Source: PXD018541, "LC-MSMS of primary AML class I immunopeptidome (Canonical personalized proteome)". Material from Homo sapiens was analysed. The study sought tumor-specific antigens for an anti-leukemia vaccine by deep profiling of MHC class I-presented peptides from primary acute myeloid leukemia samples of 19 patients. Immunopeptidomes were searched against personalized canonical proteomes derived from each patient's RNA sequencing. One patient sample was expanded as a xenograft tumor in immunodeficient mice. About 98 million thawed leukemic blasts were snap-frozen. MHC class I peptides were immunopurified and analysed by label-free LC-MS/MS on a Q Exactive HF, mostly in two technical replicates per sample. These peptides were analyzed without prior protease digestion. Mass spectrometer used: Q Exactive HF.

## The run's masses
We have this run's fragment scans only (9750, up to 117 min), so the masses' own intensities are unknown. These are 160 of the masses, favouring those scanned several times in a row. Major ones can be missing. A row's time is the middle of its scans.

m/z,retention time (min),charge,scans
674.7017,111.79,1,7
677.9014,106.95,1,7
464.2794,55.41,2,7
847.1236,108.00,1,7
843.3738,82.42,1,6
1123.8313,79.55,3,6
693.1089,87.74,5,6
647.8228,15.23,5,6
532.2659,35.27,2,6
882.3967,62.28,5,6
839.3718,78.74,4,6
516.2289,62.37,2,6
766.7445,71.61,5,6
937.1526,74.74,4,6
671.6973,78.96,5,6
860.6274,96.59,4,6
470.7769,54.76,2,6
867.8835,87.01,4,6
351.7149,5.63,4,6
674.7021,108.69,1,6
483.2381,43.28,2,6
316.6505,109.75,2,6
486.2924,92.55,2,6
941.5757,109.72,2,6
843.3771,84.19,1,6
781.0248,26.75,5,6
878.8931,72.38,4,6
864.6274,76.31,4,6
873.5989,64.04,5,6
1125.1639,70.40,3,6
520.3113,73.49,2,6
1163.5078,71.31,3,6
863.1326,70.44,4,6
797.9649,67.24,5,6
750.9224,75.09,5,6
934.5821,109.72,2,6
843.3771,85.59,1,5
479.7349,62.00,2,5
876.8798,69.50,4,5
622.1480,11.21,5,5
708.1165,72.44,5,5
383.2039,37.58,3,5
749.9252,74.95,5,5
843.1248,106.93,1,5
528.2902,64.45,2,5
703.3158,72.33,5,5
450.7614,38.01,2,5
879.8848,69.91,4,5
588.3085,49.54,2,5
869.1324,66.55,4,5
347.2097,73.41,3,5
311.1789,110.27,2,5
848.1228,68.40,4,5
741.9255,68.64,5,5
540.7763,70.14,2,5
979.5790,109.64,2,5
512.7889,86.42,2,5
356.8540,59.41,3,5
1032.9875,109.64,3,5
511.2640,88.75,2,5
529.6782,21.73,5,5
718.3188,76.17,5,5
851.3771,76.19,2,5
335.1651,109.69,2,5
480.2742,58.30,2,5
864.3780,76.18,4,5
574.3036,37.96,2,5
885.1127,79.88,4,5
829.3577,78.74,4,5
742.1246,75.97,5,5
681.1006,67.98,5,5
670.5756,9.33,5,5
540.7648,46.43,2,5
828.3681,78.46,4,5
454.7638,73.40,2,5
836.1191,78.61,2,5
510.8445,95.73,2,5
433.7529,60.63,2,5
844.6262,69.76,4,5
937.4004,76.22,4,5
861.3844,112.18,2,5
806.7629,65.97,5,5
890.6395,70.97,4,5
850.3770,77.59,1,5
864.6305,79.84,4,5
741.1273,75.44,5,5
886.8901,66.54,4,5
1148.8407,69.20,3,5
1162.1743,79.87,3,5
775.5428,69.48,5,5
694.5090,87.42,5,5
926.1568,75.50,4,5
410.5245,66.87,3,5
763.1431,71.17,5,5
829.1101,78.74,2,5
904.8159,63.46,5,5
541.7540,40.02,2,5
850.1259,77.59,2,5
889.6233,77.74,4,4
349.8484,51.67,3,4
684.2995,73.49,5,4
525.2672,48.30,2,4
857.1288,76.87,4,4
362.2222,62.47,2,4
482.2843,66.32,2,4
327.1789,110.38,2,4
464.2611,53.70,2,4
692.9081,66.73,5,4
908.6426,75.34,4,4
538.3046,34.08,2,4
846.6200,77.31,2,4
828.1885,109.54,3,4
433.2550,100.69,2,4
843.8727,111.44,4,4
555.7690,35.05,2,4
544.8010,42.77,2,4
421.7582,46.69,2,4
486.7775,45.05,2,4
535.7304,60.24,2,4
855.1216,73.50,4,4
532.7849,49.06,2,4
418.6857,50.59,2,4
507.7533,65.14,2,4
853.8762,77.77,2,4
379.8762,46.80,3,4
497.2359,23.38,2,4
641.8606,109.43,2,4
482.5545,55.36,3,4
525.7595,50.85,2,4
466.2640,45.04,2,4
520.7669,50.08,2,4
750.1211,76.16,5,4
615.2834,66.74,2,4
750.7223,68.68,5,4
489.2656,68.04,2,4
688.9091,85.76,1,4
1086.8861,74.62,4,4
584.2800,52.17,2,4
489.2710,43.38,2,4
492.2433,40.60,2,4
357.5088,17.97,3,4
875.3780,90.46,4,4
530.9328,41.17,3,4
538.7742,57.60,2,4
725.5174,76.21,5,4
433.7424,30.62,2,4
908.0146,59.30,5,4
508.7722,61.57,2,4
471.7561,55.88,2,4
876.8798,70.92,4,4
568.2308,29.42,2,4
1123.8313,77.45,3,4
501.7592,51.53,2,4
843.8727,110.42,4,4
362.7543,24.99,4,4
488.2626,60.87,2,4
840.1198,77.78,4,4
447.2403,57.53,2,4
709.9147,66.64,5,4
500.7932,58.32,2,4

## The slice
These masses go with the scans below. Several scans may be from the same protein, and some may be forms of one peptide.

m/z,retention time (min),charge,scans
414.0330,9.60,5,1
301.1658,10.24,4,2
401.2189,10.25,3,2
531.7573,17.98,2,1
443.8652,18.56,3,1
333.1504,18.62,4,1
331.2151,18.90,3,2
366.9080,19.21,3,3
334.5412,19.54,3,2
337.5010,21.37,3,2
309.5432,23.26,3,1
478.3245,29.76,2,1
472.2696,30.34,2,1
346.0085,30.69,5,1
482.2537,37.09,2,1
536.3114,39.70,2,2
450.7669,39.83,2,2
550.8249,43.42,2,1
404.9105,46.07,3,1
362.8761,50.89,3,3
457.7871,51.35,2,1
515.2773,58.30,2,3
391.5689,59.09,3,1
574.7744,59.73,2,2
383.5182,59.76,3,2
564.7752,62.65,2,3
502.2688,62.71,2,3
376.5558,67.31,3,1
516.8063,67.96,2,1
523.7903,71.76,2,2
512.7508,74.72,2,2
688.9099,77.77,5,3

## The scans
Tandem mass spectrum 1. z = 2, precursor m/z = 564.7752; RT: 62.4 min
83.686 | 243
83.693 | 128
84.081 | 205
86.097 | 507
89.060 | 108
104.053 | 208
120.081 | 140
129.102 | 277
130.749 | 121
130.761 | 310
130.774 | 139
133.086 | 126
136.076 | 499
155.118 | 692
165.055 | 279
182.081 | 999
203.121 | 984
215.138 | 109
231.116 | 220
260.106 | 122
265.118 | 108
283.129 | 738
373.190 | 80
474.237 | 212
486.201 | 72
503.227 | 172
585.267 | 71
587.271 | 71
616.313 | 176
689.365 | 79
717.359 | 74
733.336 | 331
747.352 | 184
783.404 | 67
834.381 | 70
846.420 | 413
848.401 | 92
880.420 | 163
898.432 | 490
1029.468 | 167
Likeliest peptide: VMDKMQLTY
Match probability: 99%
Other possibilities: none found
Peak annotations: 182.081 [y1 +Y], 283.129 [y2 +T], 783.404 [y6], 898.432 [y7 +D], 1029.468 [y8 +M], 231.116 [b2 +VM], 474.237 [b4 +DK], 733.336 [b6 +MQ], 846.420 [b7 +L], 265.118 [y2-H2O], 880.420 [y7-H2O], 587.271 [b5-H2O], 203.121 [a2], 215.138 [int(LT)], 260.106 [int(MQ)], 373.190 [int(MQL)], 503.227 [int(DKMQ)], 84.081 [imm. K-NH3], 86.097 [imm. L/I], 104.053 [imm. M], 136.076 [imm. Y]

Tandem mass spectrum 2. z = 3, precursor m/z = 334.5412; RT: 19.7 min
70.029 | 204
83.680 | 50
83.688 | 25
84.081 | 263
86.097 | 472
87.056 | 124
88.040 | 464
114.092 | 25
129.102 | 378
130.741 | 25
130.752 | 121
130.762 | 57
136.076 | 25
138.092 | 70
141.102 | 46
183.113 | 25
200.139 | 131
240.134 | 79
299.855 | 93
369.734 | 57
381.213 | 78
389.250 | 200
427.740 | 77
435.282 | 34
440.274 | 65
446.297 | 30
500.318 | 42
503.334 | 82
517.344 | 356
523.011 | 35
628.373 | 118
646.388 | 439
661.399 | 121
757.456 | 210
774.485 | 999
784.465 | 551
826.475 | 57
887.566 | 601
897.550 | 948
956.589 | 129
Likeliest peptide: NIKEKTRL
Match probability: 99%
Other possibilities: none found
Peak annotations: 389.250 [y3 +TRL], 517.344 [y4 +K], 646.388 [y5 +E], 774.485 [y6 +K], 887.566 [y7 +I], 114.092 [y1-H2O], 500.318 [y4-NH3], 628.373 [y5-H2O], 757.456 [y6-NH3], 435.282 [y7-H2O(2+)], 87.056 [a1], 200.139 [a2], 84.081 [imm. K-NH3], 86.097 [imm. L/I]

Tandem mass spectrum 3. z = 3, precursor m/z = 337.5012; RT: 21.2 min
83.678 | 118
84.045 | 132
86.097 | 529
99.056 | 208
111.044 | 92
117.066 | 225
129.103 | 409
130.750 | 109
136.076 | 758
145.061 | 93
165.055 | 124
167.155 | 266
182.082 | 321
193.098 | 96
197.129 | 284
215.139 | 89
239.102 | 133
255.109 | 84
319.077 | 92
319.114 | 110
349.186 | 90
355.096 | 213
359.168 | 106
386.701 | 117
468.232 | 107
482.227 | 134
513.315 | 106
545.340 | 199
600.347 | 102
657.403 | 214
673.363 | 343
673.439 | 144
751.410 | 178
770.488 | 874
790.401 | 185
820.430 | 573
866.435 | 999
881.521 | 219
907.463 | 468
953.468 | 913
Likeliest peptide: GSDRIKDGY
Match probability: 99%
Other possibilities: none found
Peak annotations: 182.082 [y1 +Y], 239.102 [y2 +G], 482.227 [y4 +KD], 751.410 [y6 +RI], 866.435 [y7 +D], 953.468 [y8 +S], 145.061 [b2 +GS], 386.701 [b7(2+)], 468.232 [y8-H2O(2+)], 117.066 [a2], 359.168 [int(SDR)], 513.315 [int(DRIK)], 86.097 [imm. L/I], 136.076 [imm. Y]
Another precursor seems to contribute: ELPKKREL (3+, m/z 338.21): 545.340 [y4], 673.439 [y5], 770.488 [y6], 881.521 [b7]

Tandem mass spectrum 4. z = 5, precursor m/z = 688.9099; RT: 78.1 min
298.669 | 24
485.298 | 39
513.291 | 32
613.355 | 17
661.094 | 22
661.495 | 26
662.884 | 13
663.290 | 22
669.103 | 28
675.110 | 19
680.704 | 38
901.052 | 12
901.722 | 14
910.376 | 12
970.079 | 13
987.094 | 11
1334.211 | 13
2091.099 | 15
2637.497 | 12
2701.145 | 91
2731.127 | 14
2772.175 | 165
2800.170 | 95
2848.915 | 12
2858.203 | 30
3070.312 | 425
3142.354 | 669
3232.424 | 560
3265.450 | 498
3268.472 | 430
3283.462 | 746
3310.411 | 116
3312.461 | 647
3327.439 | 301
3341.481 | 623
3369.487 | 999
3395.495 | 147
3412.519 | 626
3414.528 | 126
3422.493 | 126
Likeliest peptide: no confident match

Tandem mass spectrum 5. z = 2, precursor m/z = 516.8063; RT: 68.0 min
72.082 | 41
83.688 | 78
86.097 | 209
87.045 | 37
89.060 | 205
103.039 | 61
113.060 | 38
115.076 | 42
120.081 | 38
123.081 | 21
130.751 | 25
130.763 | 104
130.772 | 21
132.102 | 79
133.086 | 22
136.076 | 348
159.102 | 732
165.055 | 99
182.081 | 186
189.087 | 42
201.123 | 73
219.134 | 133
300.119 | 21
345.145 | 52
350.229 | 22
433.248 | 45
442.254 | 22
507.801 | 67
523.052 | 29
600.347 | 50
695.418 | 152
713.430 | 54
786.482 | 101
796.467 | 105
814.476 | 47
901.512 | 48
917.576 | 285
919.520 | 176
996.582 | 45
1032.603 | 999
Likeliest peptide: DLRSKLTSL
Match probability: 90%
Other possibilities: LRSKDITSL - 5%
The evidence is split between these peptides.
Peak annotations (top candidate): 132.102 [y1 +L], 219.134 [y2 +S], 917.576 [y8], 600.347 [b5], 713.430 [b6 +L], 814.476 [b7 +T], 901.512 [b8 +S], 786.482 [y7-H2O], 695.418 [b6-H2O], 796.467 [b7-H2O], 442.254 [b8-H2O(2+)], 201.123 [a2], 507.801 [prec-H2O(2+)], 1032.603 [prec], 86.097 [imm. L/I]

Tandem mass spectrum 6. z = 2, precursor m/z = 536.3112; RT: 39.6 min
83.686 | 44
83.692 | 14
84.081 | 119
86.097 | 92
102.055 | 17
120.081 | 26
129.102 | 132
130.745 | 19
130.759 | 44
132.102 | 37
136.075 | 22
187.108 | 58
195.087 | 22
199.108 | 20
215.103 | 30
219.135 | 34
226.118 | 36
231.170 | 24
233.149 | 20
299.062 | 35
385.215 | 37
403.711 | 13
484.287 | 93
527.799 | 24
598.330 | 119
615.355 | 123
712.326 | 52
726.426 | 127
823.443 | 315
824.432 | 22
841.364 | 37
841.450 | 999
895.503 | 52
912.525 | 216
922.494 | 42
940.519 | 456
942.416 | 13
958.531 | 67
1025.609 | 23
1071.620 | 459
Likeliest peptide: REVVNKDVL
Match probability: 99%
Other possibilities: none found
Peak annotations: 132.102 [y1 +L], 231.170 [y2 +V], 385.215 [b3 +REV], 484.287 [b4 +V], 598.330 [b5 +N], 726.426 [b6 +K], 841.450 [b7 +D], 940.519 [b8 +V], 823.443 [b7-H2O], 824.432 [b7-NH3], 912.525 [a8], 527.799 [prec-NH3(2+)], 1071.620 [prec], 187.108 [int(DV-CO)], 215.103 [int(DV)], 84.081 [imm. K-NH3], 86.097 [imm. L/I], 102.055 [imm. E]

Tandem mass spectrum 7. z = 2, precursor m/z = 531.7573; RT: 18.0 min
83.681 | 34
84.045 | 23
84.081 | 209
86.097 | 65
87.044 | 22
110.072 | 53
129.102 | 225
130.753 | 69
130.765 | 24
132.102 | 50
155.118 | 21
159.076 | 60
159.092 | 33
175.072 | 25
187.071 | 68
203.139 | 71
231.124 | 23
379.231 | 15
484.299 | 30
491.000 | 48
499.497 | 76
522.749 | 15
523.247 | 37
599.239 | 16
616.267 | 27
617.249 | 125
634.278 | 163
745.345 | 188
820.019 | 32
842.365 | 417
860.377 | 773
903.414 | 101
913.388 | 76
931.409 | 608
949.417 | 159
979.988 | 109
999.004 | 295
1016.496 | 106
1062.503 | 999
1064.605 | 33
Likeliest peptide: REEDSKDAL
Match probability: 99%
Other possibilities: none found
Peak annotations: 132.102 [y1 +L], 203.139 [y2 +A], 617.249 [b5], 745.345 [b6 +K], 860.377 [b7 +D], 931.409 [b8 +A], 599.239 [b5-H2O], 842.365 [b7-H2O], 903.414 [a8], 522.749 [prec-H2O(2+)], 523.247 [prec-NH3(2+)], 1062.503 [prec], 159.076 [int(DA-CO)], 187.071 [int(DA)], 84.045 [imm. E-H2O], 84.081 [imm. K-NH3], 86.097 [imm. L/I]

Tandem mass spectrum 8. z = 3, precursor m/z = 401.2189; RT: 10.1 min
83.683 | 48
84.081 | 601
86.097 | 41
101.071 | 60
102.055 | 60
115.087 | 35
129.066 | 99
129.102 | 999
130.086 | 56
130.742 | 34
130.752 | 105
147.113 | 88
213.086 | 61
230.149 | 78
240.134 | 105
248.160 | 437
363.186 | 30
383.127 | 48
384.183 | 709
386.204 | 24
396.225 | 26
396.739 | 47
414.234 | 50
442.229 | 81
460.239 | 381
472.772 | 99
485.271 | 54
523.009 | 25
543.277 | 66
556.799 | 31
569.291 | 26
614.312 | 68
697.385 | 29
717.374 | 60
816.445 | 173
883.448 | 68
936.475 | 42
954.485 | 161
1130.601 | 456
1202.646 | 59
Likeliest peptide: AGEKVEKPDTK
Match probability: 99%
Other possibilities: none found
Peak annotations: 147.113 [y1 +K], 248.160 [y2 +T], 363.186 [y3 +D], 460.239 [y4 +P], 717.374 [y6 +EK], 816.445 [y7 +V], 472.772 [y8(2+) +K], 1130.601 [y10 +GE], 129.066 [b2 +AG], 386.204 [b4 +EK], 485.271 [b5 +V], 614.312 [b6 +E], 954.485 [b9 +KPD], 129.102 [y1-H2O], 130.086 [y1-NH3], 230.149 [y2-H2O], 442.229 [y4-H2O], 556.799 [y10-H2O(2+)], 936.475 [b9-H2O], 101.071 [a2], 213.086 [int(PD)], 414.234 [int(GEKV)], 84.081 [imm. K-NH3], 102.055 [imm. E]

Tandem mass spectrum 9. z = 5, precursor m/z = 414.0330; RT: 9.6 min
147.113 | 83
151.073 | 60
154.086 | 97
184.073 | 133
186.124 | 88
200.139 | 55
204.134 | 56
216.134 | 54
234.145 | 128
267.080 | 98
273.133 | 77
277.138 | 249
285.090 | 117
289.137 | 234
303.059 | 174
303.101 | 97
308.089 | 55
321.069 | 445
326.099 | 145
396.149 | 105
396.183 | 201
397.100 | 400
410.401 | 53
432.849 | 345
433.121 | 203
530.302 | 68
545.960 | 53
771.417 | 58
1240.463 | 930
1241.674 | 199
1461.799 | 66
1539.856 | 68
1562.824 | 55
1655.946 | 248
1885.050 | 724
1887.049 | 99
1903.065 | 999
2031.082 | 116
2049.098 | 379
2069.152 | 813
Likeliest peptide: YSRKAMYKRKYSAAKSK
Match probability: 85%
Other possibilities: none found
Peak annotations: 147.113 [y1 +K], 234.145 [y2 +S], 1903.065 [y16], 1562.824 [b12], 216.134 [y2-H2O], 1885.050 [y16-H2O]

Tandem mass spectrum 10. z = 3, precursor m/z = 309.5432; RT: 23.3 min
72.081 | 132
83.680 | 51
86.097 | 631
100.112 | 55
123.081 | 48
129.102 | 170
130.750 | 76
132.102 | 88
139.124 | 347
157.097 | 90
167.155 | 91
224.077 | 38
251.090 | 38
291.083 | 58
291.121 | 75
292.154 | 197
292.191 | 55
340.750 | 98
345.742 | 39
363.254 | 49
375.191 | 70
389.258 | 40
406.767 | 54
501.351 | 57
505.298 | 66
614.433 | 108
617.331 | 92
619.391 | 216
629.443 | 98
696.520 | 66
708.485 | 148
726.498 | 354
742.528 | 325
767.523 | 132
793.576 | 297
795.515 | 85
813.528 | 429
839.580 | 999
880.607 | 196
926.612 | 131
Likeliest peptide: SPKVRKVL
Match probability: 95%
Other possibilities: none found
Peak annotations: 132.102 [y1 +L], 614.433 [y5], 742.528 [y6 +K], 839.580 [y7 +P], 157.097 [b3(2+) +SPK], 795.515 [b7], 363.254 [y6-NH3(2+)], 389.258 [b7-H2O(2+)], 767.523 [a7], 926.612 [prec], 708.485 [int(PKVRKV)], 72.081 [imm. V], 86.097 [imm. L/I]

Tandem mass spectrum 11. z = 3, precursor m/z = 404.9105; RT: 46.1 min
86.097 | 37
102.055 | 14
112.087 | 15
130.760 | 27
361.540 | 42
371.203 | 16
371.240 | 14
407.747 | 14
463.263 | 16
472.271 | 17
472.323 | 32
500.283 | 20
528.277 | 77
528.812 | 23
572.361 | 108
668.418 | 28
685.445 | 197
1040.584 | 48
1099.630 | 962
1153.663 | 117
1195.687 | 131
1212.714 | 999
Likeliest peptide: REIEGRAIRL
Match probability: 99%
Other possibilities: none found
Peak annotations: 472.323 [y4], 685.445 [y6 +GR], 407.747 [y7(2+) +E], 528.812 [y9(2+) +EI], 528.277 [b4], 371.203 [b6(2+) +GR], 463.263 [b8(2+) +AI], 668.418 [y6-NH3], 371.240 [a3], 500.283 [a4], 1212.714 [prec], 86.097 [imm. L/I], 102.055 [imm. E], 112.087 [imm. R-NH3]

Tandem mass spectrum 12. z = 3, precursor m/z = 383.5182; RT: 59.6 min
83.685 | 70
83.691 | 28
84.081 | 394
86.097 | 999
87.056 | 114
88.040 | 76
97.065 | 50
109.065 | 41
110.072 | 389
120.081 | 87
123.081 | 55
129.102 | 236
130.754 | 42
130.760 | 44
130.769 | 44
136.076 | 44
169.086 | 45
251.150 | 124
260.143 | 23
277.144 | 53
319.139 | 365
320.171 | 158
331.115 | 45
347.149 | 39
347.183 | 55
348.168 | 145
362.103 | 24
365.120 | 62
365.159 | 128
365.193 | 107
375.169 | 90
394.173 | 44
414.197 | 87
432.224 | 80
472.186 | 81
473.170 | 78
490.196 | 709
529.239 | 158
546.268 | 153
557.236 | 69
Likeliest peptide: KMDDLNLHY
Match probability: 99%
Other possibilities: none found
Peak annotations: 319.139 [y2 +HY], 432.224 [y3 +L], 546.268 [y4 +N], 260.143 [b2 +KM], 375.169 [b3 +D], 490.196 [b4 +D], 529.239 [y4-NH3], 472.186 [b4-H2O], 473.170 [b4-NH3], 251.150 [int(LH)], 362.103 [int(MDD)], 365.193 [int(NLH)], 84.081 [imm. K-NH3], 86.097 [imm. L/I], 87.056 [imm. N], 88.040 [imm. D], 110.072 [imm. H], 136.076 [imm. Y]

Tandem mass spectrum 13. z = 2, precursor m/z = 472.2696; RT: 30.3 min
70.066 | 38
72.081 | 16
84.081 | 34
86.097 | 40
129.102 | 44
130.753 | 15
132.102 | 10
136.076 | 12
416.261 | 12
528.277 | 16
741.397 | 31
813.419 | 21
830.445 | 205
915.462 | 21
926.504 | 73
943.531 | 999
Likeliest peptide: REIEGRAI
Match probability: 90%
Other possibilities: none found
Peak annotations: 132.102 [y1 +I], 416.261 [y4 +GRA], 528.277 [b4], 741.397 [b6 +GR], 943.531 [prec], 86.097 [imm. L/I]

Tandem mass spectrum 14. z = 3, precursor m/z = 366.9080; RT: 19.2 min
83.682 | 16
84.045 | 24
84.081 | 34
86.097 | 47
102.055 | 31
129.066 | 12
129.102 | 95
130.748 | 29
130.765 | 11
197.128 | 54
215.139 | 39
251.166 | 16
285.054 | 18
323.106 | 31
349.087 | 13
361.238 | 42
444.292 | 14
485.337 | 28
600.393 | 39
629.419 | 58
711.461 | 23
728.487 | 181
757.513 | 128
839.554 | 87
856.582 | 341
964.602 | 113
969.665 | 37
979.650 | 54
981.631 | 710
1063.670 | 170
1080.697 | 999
Likeliest peptide: EIKKRGIRV
Match probability: 99%
Other possibilities: none found
Peak annotations: 444.292 [y4], 600.393 [y5 +R], 728.487 [y6 +K], 856.582 [y7 +K], 969.665 [y8 +I], 485.337 [y8(2+)], 981.631 [b8], 711.461 [y6-NH3], 839.554 [y7-NH3], 964.602 [b8-NH3], 102.055 [a1], 215.139 [a2], 84.045 [imm. E-H2O], 84.081 [imm. K-NH3], 86.097 [imm. L/I]

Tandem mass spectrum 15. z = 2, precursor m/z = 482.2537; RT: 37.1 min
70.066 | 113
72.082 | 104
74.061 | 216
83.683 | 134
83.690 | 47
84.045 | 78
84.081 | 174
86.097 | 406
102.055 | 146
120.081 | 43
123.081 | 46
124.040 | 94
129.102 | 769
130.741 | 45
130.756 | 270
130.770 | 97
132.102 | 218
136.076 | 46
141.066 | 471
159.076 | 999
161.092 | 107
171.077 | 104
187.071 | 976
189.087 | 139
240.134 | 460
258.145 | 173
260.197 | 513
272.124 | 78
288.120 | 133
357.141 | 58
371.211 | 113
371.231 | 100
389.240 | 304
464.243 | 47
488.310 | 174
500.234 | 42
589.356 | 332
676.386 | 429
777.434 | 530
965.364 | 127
Likeliest peptide: GETSTVEKL
Match probability: 90%
Other possibilities: GETSTDLKL - 10%
The evidence is split between these peptides.
Peak annotations (top candidate): 132.102 [y1 +L], 260.197 [y2 +K], 389.240 [y3 +E], 488.310 [y4 +V], 589.356 [y5 +T], 676.386 [y6 +S], 777.434 [y7 +T], 187.071 [b2 +GE], 288.120 [b3 +T], 371.231 [y3-H2O], 357.141 [b4-H2O], 159.076 [a2], 161.092 [int(TS-CO)], 171.077 [int(TS-H2O)], 189.087 [int(TS)], 240.134 [int(EK-H2O)], 258.145 [int(EK)], 72.082 [imm. V], 74.061 [imm. T], 84.045 [imm. E-H2O], 84.081 [imm. K-NH3], 86.097 [imm. L/I], 102.055 [imm. E]

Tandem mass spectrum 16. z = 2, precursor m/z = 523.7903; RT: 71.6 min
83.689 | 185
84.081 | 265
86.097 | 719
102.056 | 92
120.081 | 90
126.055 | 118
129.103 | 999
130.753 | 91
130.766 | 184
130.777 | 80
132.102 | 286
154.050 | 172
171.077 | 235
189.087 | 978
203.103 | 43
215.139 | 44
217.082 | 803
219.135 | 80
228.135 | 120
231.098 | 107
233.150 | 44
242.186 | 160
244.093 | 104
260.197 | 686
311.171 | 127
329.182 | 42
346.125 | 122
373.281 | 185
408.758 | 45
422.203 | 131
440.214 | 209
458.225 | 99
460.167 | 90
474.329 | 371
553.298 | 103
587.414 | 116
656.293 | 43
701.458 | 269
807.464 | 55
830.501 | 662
Likeliest peptide: SEENITIKL
Match probability: 99%
Other possibilities: none found
Peak annotations: 132.102 [y1 +L], 260.197 [y2 +K], 373.281 [y3 +I], 474.329 [y4 +T], 587.414 [y5 +I], 701.458 [y6 +N], 830.501 [y7 +E], 217.082 [b2 +SE], 346.125 [b3 +E], 460.167 [b4 +N], 242.186 [y2-H2O], 656.293 [b6-H2O], 189.087 [a2], 215.139 [int(IT)], 228.135 [int(NI)], 244.093 [int(EN)], 311.171 [int(NIT-H2O)], 329.182 [int(NIT)], 458.225 [int(ENIT)], 84.081 [imm. K-NH3], 86.097 [imm. L/I], 102.056 [imm. E]

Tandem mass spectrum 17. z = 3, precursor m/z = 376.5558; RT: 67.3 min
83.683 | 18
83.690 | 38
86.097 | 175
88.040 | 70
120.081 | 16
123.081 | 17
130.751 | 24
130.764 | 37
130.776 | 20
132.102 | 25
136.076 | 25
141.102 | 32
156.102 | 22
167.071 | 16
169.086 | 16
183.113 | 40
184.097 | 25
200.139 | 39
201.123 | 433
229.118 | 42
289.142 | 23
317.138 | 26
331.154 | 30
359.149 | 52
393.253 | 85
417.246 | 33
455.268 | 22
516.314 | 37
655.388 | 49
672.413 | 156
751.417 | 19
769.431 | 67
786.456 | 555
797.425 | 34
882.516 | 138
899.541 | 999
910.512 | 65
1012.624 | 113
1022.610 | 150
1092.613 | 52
Likeliest peptide: DLNIRVERL
Match probability: 99%
Other possibilities: none found
Peak annotations: 132.102 [y1 +L], 417.246 [y3 +ER], 516.314 [y4 +V], 672.413 [y5 +R], 393.253 [y6(2+) +I], 899.541 [y7 +N], 1012.624 [y8 +L], 229.118 [b2 +DL], 655.388 [y5-NH3], 882.516 [y7-NH3], 88.040 [a1], 201.123 [a2], 86.097 [imm. L/I]

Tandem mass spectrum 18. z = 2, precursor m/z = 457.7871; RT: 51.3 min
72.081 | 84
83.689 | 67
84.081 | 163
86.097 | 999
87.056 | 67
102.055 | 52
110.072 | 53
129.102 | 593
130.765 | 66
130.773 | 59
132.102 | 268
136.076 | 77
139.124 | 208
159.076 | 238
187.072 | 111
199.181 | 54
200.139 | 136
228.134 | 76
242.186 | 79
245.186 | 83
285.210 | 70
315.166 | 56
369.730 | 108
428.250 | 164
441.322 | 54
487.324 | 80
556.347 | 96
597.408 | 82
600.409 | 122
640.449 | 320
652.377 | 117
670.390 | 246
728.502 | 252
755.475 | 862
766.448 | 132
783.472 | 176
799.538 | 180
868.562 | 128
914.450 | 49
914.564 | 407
Likeliest peptide: DAKIKNII
Match probability: 99%
Other possibilities: none found
Peak annotations: 132.102 [y1 +I], 245.186 [y2 +I], 487.324 [y4 +KN], 600.409 [y5 +I], 728.502 [y6 +K], 799.538 [y7 +A], 187.072 [b2 +DA], 315.166 [b3 +K], 428.250 [b4 +I], 556.347 [b5 +K], 670.390 [b6 +N], 783.472 [b7 +I], 652.377 [b6-H2O], 766.448 [b7-NH3], 159.076 [a2], 755.475 [a7], 914.564 [prec], 200.139 [int(AK)], 228.134 [int(NI)], 242.186 [int(KI)], 441.322 [int(AKIK)], 84.081 [imm. K-NH3], 86.097 [imm. L/I], 87.056 [imm. N]

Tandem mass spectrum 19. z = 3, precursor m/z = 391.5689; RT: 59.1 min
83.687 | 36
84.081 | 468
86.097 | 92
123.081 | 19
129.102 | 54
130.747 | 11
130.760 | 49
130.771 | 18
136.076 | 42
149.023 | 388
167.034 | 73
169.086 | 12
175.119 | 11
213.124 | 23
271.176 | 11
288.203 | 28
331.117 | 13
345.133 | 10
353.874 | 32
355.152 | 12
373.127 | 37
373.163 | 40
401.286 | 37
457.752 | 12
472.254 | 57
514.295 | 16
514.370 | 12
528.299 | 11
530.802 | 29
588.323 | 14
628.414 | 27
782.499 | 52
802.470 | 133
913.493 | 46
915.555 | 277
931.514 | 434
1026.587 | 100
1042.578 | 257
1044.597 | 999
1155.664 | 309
Likeliest peptide: KEMRNLIRL
Match probability: 99%
Other possibilities: none found
Peak annotations: 288.203 [y2 +RL], 401.286 [y3 +I], 514.370 [y4 +L], 628.414 [y5 +N], 915.555 [y7 +MR], 1044.597 [y8 +E], 271.176 [y2-NH3], 1026.587 [y8-H2O], 84.081 [imm. K-NH3], 86.097 [imm. L/I]

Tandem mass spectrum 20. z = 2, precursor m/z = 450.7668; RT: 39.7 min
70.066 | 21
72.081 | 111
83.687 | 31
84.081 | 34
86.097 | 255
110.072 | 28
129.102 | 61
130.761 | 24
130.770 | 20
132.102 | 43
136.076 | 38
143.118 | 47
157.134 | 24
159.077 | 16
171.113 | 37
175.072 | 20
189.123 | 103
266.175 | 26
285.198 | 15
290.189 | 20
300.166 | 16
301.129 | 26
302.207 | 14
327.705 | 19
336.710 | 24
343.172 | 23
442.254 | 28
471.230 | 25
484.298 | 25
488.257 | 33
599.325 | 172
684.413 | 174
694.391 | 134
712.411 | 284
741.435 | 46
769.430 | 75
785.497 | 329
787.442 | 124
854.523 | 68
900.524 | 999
Likeliest peptide: DARQKIGL
Match probability: 99%
Other possibilities: none found
Peak annotations: 132.102 [y1 +L], 189.123 [y2 +G], 302.207 [y3 +I], 785.497 [y7], 343.172 [b3 +DAR], 471.230 [b4 +Q], 599.325 [b5 +K], 300.166 [b5(2+)], 712.411 [b6 +I], 769.430 [b7 +G], 171.113 [y2-H2O], 694.391 [b6-H2O], 159.077 [a2], 684.413 [a6], 741.435 [a7], 442.254 [prec-NH3(2+)], 900.524 [prec], 484.298 [int(ARQK)], 84.081 [imm. K-NH3], 86.097 [imm. L/I]

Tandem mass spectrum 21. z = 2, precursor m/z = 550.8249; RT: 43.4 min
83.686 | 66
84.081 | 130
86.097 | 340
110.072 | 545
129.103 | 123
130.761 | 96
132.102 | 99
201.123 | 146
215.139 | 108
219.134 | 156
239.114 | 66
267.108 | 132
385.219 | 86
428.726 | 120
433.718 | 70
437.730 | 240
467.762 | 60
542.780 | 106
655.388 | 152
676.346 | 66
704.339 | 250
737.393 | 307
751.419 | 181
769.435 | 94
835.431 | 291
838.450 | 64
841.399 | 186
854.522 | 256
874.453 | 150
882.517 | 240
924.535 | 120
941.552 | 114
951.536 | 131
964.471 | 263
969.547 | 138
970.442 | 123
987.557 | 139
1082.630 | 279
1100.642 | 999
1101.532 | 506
Likeliest peptide: EIRQKNLSL
Match probability: 99%
Other possibilities: none found
Peak annotations: 132.102 [y1 +L], 219.134 [y2 +S], 655.388 [b5], 769.435 [b6 +N], 385.219 [b6(2+)], 882.517 [b7 +L], 969.547 [b8 +S], 201.123 [y2-H2O], 751.419 [b6-H2O], 951.536 [b8-H2O], 215.139 [a2], 854.522 [a7], 941.552 [a8], 1100.642 [prec], 84.081 [imm. K-NH3], 86.097 [imm. L/I]

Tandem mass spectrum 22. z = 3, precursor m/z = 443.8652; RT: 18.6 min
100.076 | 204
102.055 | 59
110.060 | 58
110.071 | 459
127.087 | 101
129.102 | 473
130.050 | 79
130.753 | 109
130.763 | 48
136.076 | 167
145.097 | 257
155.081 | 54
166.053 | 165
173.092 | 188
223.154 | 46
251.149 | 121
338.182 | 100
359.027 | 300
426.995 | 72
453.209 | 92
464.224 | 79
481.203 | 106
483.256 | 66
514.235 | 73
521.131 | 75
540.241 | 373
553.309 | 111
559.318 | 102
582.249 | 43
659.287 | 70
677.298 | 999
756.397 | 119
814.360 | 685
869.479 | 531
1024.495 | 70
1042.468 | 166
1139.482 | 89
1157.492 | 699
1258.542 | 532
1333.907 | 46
Likeliest peptide: ATDDLHHSDRY
Match probability: 99%
Other possibilities: none found
Peak annotations: 338.182 [y2 +RY], 453.209 [y3 +D], 540.241 [y4 +S], 677.298 [y5 +H], 814.360 [y6 +H], 464.224 [y7(2+) +L], 1042.468 [y8 +D], 1157.492 [y9 +D], 1258.542 [y10 +T], 173.092 [b2 +AT], 659.287 [y5-H2O], 1139.482 [y9-H2O], 155.081 [b2-H2O], 145.097 [a2], 223.154 [int(LH-CO)], 251.149 [int(LH)], 481.203 [int(DDLH)], 110.071 [imm. H], 136.076 [imm. Y]

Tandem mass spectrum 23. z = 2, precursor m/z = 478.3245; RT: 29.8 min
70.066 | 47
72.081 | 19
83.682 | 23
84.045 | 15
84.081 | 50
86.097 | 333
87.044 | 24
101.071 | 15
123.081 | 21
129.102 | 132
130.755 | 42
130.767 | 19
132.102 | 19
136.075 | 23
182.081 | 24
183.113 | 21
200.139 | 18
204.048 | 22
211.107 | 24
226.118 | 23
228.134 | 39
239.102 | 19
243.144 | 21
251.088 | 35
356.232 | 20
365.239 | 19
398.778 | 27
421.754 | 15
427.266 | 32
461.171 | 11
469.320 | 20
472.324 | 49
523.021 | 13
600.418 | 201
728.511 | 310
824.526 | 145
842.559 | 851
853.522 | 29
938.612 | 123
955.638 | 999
Likeliest peptide: INKKRIAL
Match probability: 98%
Other possibilities: none found
Peak annotations: 132.102 [y1 +L], 472.324 [y4 +RIA], 600.418 [y5 +K], 728.511 [y6 +K], 842.559 [y7 +N], 228.134 [b2 +IN], 356.232 [b3 +K], 211.107 [b2-NH3], 200.139 [a2], 469.320 [prec-H2O(2+)], 955.638 [prec], 243.144 [int(NK)], 84.081 [imm. K-NH3], 86.097 [imm. L/I]

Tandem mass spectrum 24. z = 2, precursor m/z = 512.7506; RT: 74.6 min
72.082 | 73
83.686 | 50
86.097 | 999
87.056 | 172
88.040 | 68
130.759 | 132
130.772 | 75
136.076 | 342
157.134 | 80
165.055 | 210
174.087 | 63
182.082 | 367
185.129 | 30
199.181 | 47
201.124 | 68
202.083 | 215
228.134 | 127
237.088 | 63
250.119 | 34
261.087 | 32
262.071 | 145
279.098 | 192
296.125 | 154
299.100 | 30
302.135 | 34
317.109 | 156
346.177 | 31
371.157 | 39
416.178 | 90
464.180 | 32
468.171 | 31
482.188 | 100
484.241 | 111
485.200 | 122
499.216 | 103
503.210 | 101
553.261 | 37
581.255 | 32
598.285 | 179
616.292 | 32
Likeliest peptide: NSDVSLLNY
Match probability: 99%
Other possibilities: none found
Peak annotations: 182.082 [y1 +Y], 296.125 [y2 +N], 202.083 [b2 +NS], 317.109 [b3 +D], 416.178 [b4 +V], 503.210 [b5 +S], 616.292 [b6 +L], 279.098 [y2-NH3], 299.100 [b3-H2O], 485.200 [b5-H2O], 598.285 [b6-H2O], 87.056 [a1], 174.087 [a2], 201.124 [int(SL)], 228.134 [int(LN)], 302.135 [int(SDV)], 72.082 [imm. V], 86.097 [imm. L/I], 88.040 [imm. D], 136.076 [imm. Y]

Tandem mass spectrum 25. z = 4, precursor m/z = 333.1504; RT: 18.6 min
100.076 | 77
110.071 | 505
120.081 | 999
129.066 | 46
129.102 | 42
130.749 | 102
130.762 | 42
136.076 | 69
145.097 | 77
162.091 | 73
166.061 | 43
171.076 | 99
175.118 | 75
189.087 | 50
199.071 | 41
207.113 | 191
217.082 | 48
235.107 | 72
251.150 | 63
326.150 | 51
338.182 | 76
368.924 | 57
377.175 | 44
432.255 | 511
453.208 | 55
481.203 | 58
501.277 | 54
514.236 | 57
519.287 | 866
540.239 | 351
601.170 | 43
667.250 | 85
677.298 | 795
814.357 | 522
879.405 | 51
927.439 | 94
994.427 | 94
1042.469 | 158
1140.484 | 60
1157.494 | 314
Same neutral mass as scan 22, in a different charge state and at about the same time. The peaks in common include scan 22's y2, y3, y4, y5, y6, y8 and y9.
Likeliest peptide: ATDDLHHSDRY
Match probability: 99%
Other possibilities: none found
Peak annotations: 338.182 [y2 +RY], 453.208 [y3 +D], 540.239 [y4 +S], 677.298 [y5 +H], 814.357 [y6 +H], 927.439 [y7 +L], 1042.469 [y8 +D], 1157.494 [y9 +D], 145.097 [a2], 189.087 [int(TD-CO)], 199.071 [int(TD-H2O)], 217.082 [int(TD)], 251.150 [int(LH)], 481.203 [int(DDLH)], 110.071 [imm. H], 136.076 [imm. Y]

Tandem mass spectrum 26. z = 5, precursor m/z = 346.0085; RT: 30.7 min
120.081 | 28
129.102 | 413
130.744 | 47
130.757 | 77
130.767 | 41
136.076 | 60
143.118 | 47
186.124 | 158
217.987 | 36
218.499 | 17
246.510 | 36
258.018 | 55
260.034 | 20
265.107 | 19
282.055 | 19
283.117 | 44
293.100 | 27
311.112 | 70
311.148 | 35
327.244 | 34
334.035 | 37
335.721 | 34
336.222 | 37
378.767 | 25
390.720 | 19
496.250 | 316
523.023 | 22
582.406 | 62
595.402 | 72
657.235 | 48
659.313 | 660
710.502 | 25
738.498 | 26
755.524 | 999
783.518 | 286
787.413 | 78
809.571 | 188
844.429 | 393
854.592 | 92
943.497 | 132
Likeliest peptide: RTKKVGIVGKYGTRY
Match probability: 90%
Other possibilities: none found
Peak annotations: 496.250 [y4], 659.313 [y5 +Y], 787.413 [y6 +K], 844.429 [y7 +G], 943.497 [y8 +V], 335.721 [b6(2+)], 783.518 [b7 +I], 595.402 [b5-H2O], 755.524 [a7], 186.124 [int(GK)], 136.076 [imm. Y]

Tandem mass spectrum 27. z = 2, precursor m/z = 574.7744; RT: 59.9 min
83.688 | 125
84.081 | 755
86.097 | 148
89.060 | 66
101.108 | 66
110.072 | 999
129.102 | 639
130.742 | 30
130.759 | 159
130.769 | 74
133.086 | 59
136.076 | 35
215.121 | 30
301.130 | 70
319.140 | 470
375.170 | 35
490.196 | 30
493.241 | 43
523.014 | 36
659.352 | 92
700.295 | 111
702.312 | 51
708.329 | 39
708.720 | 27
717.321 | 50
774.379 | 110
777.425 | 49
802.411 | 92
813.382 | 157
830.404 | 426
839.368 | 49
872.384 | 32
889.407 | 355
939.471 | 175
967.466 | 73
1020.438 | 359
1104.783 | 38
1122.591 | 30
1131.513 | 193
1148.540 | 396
Same neutral mass as scan 12, in a different charge state and at about the same time. Shared peaks include that scan's b3, b4 and y2.
Likeliest peptide: KMDDLNLHY
Match probability: 99%
Other possibilities: none found
Peak annotations: 319.140 [y2 +HY], 659.352 [y5 +LNL], 774.379 [y6 +D], 889.407 [y7 +D], 1020.438 [y8 +M], 375.170 [b3 +KMD], 490.196 [b4 +D], 717.321 [b6 +LN], 830.404 [b7 +L], 967.466 [b8 +H], 301.130 [y2-H2O], 872.384 [y7-NH3], 700.295 [b6-NH3], 813.382 [b7-NH3], 101.108 [a1], 802.411 [a7], 939.471 [a8], 1148.540 [prec], 84.081 [imm. K-NH3], 86.097 [imm. L/I], 110.072 [imm. H], 136.076 [imm. Y]

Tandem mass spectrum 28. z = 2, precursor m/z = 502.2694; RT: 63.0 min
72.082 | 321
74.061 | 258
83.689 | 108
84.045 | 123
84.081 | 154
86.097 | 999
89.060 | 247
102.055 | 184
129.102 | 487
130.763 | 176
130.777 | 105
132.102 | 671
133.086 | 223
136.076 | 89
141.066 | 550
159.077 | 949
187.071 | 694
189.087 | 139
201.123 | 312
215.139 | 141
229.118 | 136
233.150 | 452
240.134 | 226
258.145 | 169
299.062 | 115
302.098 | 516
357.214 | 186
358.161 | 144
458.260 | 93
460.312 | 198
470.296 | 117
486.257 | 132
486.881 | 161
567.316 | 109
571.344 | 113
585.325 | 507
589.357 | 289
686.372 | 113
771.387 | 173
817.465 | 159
Likeliest peptide: GEDLEKVTL
Match probability: 99%
Other possibilities: none found
Peak annotations: 132.102 [y1 +L], 233.150 [y2 +T], 460.312 [y4 +KV], 589.357 [y5 +E], 817.465 [y7 +DL], 187.071 [b2 +GE], 302.098 [b3 +D], 771.387 [b7], 215.139 [y2-H2O], 571.344 [y5-H2O], 159.077 [a2], 201.123 [int(VT)], 229.118 [int(DL)], 240.134 [int(EK-H2O)], 258.145 [int(EK)], 357.214 [int(EKV)], 358.161 [int(EDL)], 458.260 [int(EKVT)], 470.296 [int(LEKV)], 486.257 [int(DLEK)], 72.082 [imm. V], 74.061 [imm. T], 84.045 [imm. E-H2O], 84.081 [imm. K-NH3], 86.097 [imm. L/I], 102.055 [imm. E]

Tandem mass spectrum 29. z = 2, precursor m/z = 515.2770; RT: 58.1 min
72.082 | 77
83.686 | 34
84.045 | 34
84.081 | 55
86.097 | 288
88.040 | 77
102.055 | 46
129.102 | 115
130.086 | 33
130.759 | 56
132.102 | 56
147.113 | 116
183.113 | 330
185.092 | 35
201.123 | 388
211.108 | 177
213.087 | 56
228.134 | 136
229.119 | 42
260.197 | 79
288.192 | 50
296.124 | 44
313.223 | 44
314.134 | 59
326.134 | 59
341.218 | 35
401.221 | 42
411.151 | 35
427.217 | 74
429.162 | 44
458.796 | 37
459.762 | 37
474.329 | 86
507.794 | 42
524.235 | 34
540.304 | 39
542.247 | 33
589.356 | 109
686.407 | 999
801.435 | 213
Likeliest peptide: EVDPDTILK
Match probability: 99%
Other possibilities: none found
Peak annotations: 147.113 [y1 +K], 260.197 [y2 +L], 474.329 [y4 +TI], 589.356 [y5 +D], 686.407 [y6 +P], 801.435 [y7 +D], 401.221 [y7(2+)], 229.119 [b2 +EV], 129.102 [y1-H2O], 130.086 [y1-NH3], 211.108 [b2-H2O], 326.134 [b3-H2O], 102.055 [a1], 201.123 [a2], 185.092 [int(DP-CO)], 213.087 [int(DP)], 296.124 [int(PDT-H2O)], 314.134 [int(PDT)], 427.217 [int(PDTI)], 429.162 [int(DPDT)], 540.304 [int(PDTIL)], 72.082 [imm. V], 84.045 [imm. E-H2O], 84.081 [imm. K-NH3], 86.097 [imm. L/I], 88.040 [imm. D]

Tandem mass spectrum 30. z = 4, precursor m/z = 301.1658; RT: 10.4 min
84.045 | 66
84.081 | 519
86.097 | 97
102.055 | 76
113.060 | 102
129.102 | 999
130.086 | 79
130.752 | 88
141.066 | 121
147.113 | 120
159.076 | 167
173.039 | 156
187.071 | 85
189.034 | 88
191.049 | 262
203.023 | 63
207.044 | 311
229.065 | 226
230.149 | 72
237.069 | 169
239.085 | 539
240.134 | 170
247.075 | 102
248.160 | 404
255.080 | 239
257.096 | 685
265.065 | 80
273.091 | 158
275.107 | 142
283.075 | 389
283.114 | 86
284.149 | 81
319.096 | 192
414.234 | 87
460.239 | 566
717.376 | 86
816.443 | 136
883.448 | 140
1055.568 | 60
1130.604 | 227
The same neutral mass as scan 8, at another charge and at about the same time. Recurring here: that scan's y1, y2, y4, y6, y7 and y10.
Likeliest peptide: AGEKVEKPDTK
Match probability: 99%
Other possibilities: none found
Peak annotations: 147.113 [y1 +K], 248.160 [y2 +T], 460.239 [y4 +PD], 717.376 [y6 +EK], 816.443 [y7 +V], 1130.604 [y10 +GEK], 129.102 [y1-H2O], 130.086 [y1-NH3], 230.149 [y2-H2O], 1055.568 [y9-H2O], 414.234 [int(GEKV)], 84.045 [imm. E-H2O], 84.081 [imm. K-NH3], 102.055 [imm. E]

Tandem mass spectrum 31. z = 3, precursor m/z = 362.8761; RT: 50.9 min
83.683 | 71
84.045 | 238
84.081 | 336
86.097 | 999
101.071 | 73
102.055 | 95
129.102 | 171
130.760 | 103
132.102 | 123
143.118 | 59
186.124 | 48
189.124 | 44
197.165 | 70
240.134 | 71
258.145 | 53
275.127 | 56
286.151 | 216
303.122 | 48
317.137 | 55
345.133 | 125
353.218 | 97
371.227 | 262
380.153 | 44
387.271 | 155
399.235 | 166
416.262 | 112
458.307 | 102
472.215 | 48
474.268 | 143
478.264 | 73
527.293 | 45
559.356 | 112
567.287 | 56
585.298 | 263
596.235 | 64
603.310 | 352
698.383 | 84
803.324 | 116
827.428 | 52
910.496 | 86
Likeliest peptide: KELLEREGL
Match probability: 99%
Other possibilities: none found
Peak annotations: 132.102 [y1 +L], 189.124 [y2 +G], 474.268 [y4 +RE], 603.310 [y5 +E], 258.145 [b2 +KE], 371.227 [b3 +L], 478.264 [b8(2+)], 585.298 [y5-H2O], 698.383 [y6-H2O], 240.134 [b2-H2O], 353.218 [b3-H2O], 472.215 [int(EREG)], 84.045 [imm. E-H2O], 84.081 [imm. K-NH3], 86.097 [imm. L/I], 102.055 [imm. E]
Another precursor seems to contribute: REIQTAVRL (3+, m/z 362.55): 286.151 [b2], 387.271 [y3], 399.235 [b3], 458.307 [y4], 527.293 [b4], 559.356 [y5]

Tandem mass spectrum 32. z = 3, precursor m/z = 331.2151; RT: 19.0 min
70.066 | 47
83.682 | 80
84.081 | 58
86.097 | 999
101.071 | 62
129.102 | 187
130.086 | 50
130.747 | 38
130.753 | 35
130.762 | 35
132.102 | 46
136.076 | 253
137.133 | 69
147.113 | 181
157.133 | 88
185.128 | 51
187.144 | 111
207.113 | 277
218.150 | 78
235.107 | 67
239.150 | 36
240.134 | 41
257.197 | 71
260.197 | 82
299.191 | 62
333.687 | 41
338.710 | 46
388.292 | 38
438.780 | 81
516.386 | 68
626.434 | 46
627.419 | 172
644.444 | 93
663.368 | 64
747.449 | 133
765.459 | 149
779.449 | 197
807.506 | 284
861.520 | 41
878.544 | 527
Likeliest peptide: IAYQKKKL
Match probability: 99%
Other possibilities: none found
Peak annotations: 132.102 [y1 +L], 260.197 [y2 +K], 388.292 [y3 +K], 516.386 [y4 +K], 644.444 [y5 +Q], 807.506 [y6 +Y], 878.544 [y7 +A], 185.128 [b2 +IA], 627.419 [y5-NH3], 861.520 [y7-NH3], 157.133 [a2], 207.113 [int(AY-CO)], 235.107 [int(AY)], 257.197 [int(KK)], 84.081 [imm. K-NH3], 86.097 [imm. L/I], 101.071 [imm. Q], 136.076 [imm. Y]

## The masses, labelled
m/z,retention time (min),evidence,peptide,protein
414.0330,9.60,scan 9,YSRKAMYKRKYSAAKSK,RPL6
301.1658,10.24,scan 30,AGEKVEKPDTK,RPL6
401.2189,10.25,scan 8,AGEKVEKPDTK,RPL6
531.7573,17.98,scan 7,REEDSKDAL,AMPD3
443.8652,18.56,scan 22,ATDDLHHSDRY,RNF220
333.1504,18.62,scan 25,ATDDLHHSDRY,RNF220
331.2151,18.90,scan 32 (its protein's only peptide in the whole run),IAYQKKKL,CD99 (rests on one peptide)
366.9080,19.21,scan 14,EIKKRGIRV,GRHPR
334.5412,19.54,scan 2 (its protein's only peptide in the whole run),NIKEKTRL,CERS2 (rests on one peptide)
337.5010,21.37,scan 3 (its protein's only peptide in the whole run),GSDRIKDGY,FAM216A (rests on one peptide)
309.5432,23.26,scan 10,SPKVRKVL,RPL7
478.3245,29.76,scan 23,INKKRIAL,RPL7
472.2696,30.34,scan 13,REIEGRAI,NCL
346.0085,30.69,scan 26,RTKKVGIVGKYGTRY,RPL37A
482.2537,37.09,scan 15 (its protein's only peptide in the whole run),GETSTVEKL,NFKBIB (rests on one peptide)
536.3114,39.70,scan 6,REVVNKDVL,MCM7
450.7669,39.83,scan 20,DARQKIGL,POLDIP3
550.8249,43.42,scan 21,EIRQKNLSL,CRNKL1
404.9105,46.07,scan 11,REIEGRAIRL,NCL
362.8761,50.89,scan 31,KELLEREGL,OS9
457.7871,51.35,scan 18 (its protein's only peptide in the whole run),DAKIKNII,C9orf78 (rests on one peptide)
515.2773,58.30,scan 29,EVDPDTILK,POLDIP3
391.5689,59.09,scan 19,KEMRNLIRL,RIOK1
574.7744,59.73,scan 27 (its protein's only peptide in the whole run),KMDDLNLHY,SPRYD3 (rests on one peptide)
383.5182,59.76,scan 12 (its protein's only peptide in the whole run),KMDDLNLHY,SPRYD3 (rests on one peptide)
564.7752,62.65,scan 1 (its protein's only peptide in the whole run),VMDKMQLTY,NIPAL2 (rests on one peptide)
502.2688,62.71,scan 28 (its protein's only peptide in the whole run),GEDLEKVTL,JADE2 (rests on one peptide)
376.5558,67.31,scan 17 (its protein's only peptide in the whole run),DLNIRVERL,UBXN4 (rests on one peptide)
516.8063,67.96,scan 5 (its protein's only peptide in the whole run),DLRSKLTSL,CALML4 (rests on one peptide)
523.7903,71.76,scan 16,SEENITIKL,MSH2
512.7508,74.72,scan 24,NSDVSLLNY,HIPK1
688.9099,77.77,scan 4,not assigned,-

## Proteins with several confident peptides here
- Scans 8, 9 and 30: 2 peptides of Large ribosomal subunit protein eL6 (RPL6, Q02878). These scans cover residues 2-12 and 63-79 of its 288 residues.
- Scans 10 and 23: 2 peptides of Large ribosomal subunit protein uL30 (RPL7, P18124). These scans cover residues 102-109 and 162-169 of its 248 residues.
- Scans 11 and 13: 2 peptides of Nucleolin (NCL, P19338). These scans cover residues 546-555 of its 710 residues.
- Scans 20 and 29: 2 peptides of Polymerase delta-interacting protein 3 (POLDIP3, Q9BY77). These scans cover residues 55-62 and 392-400 of its 421 residues.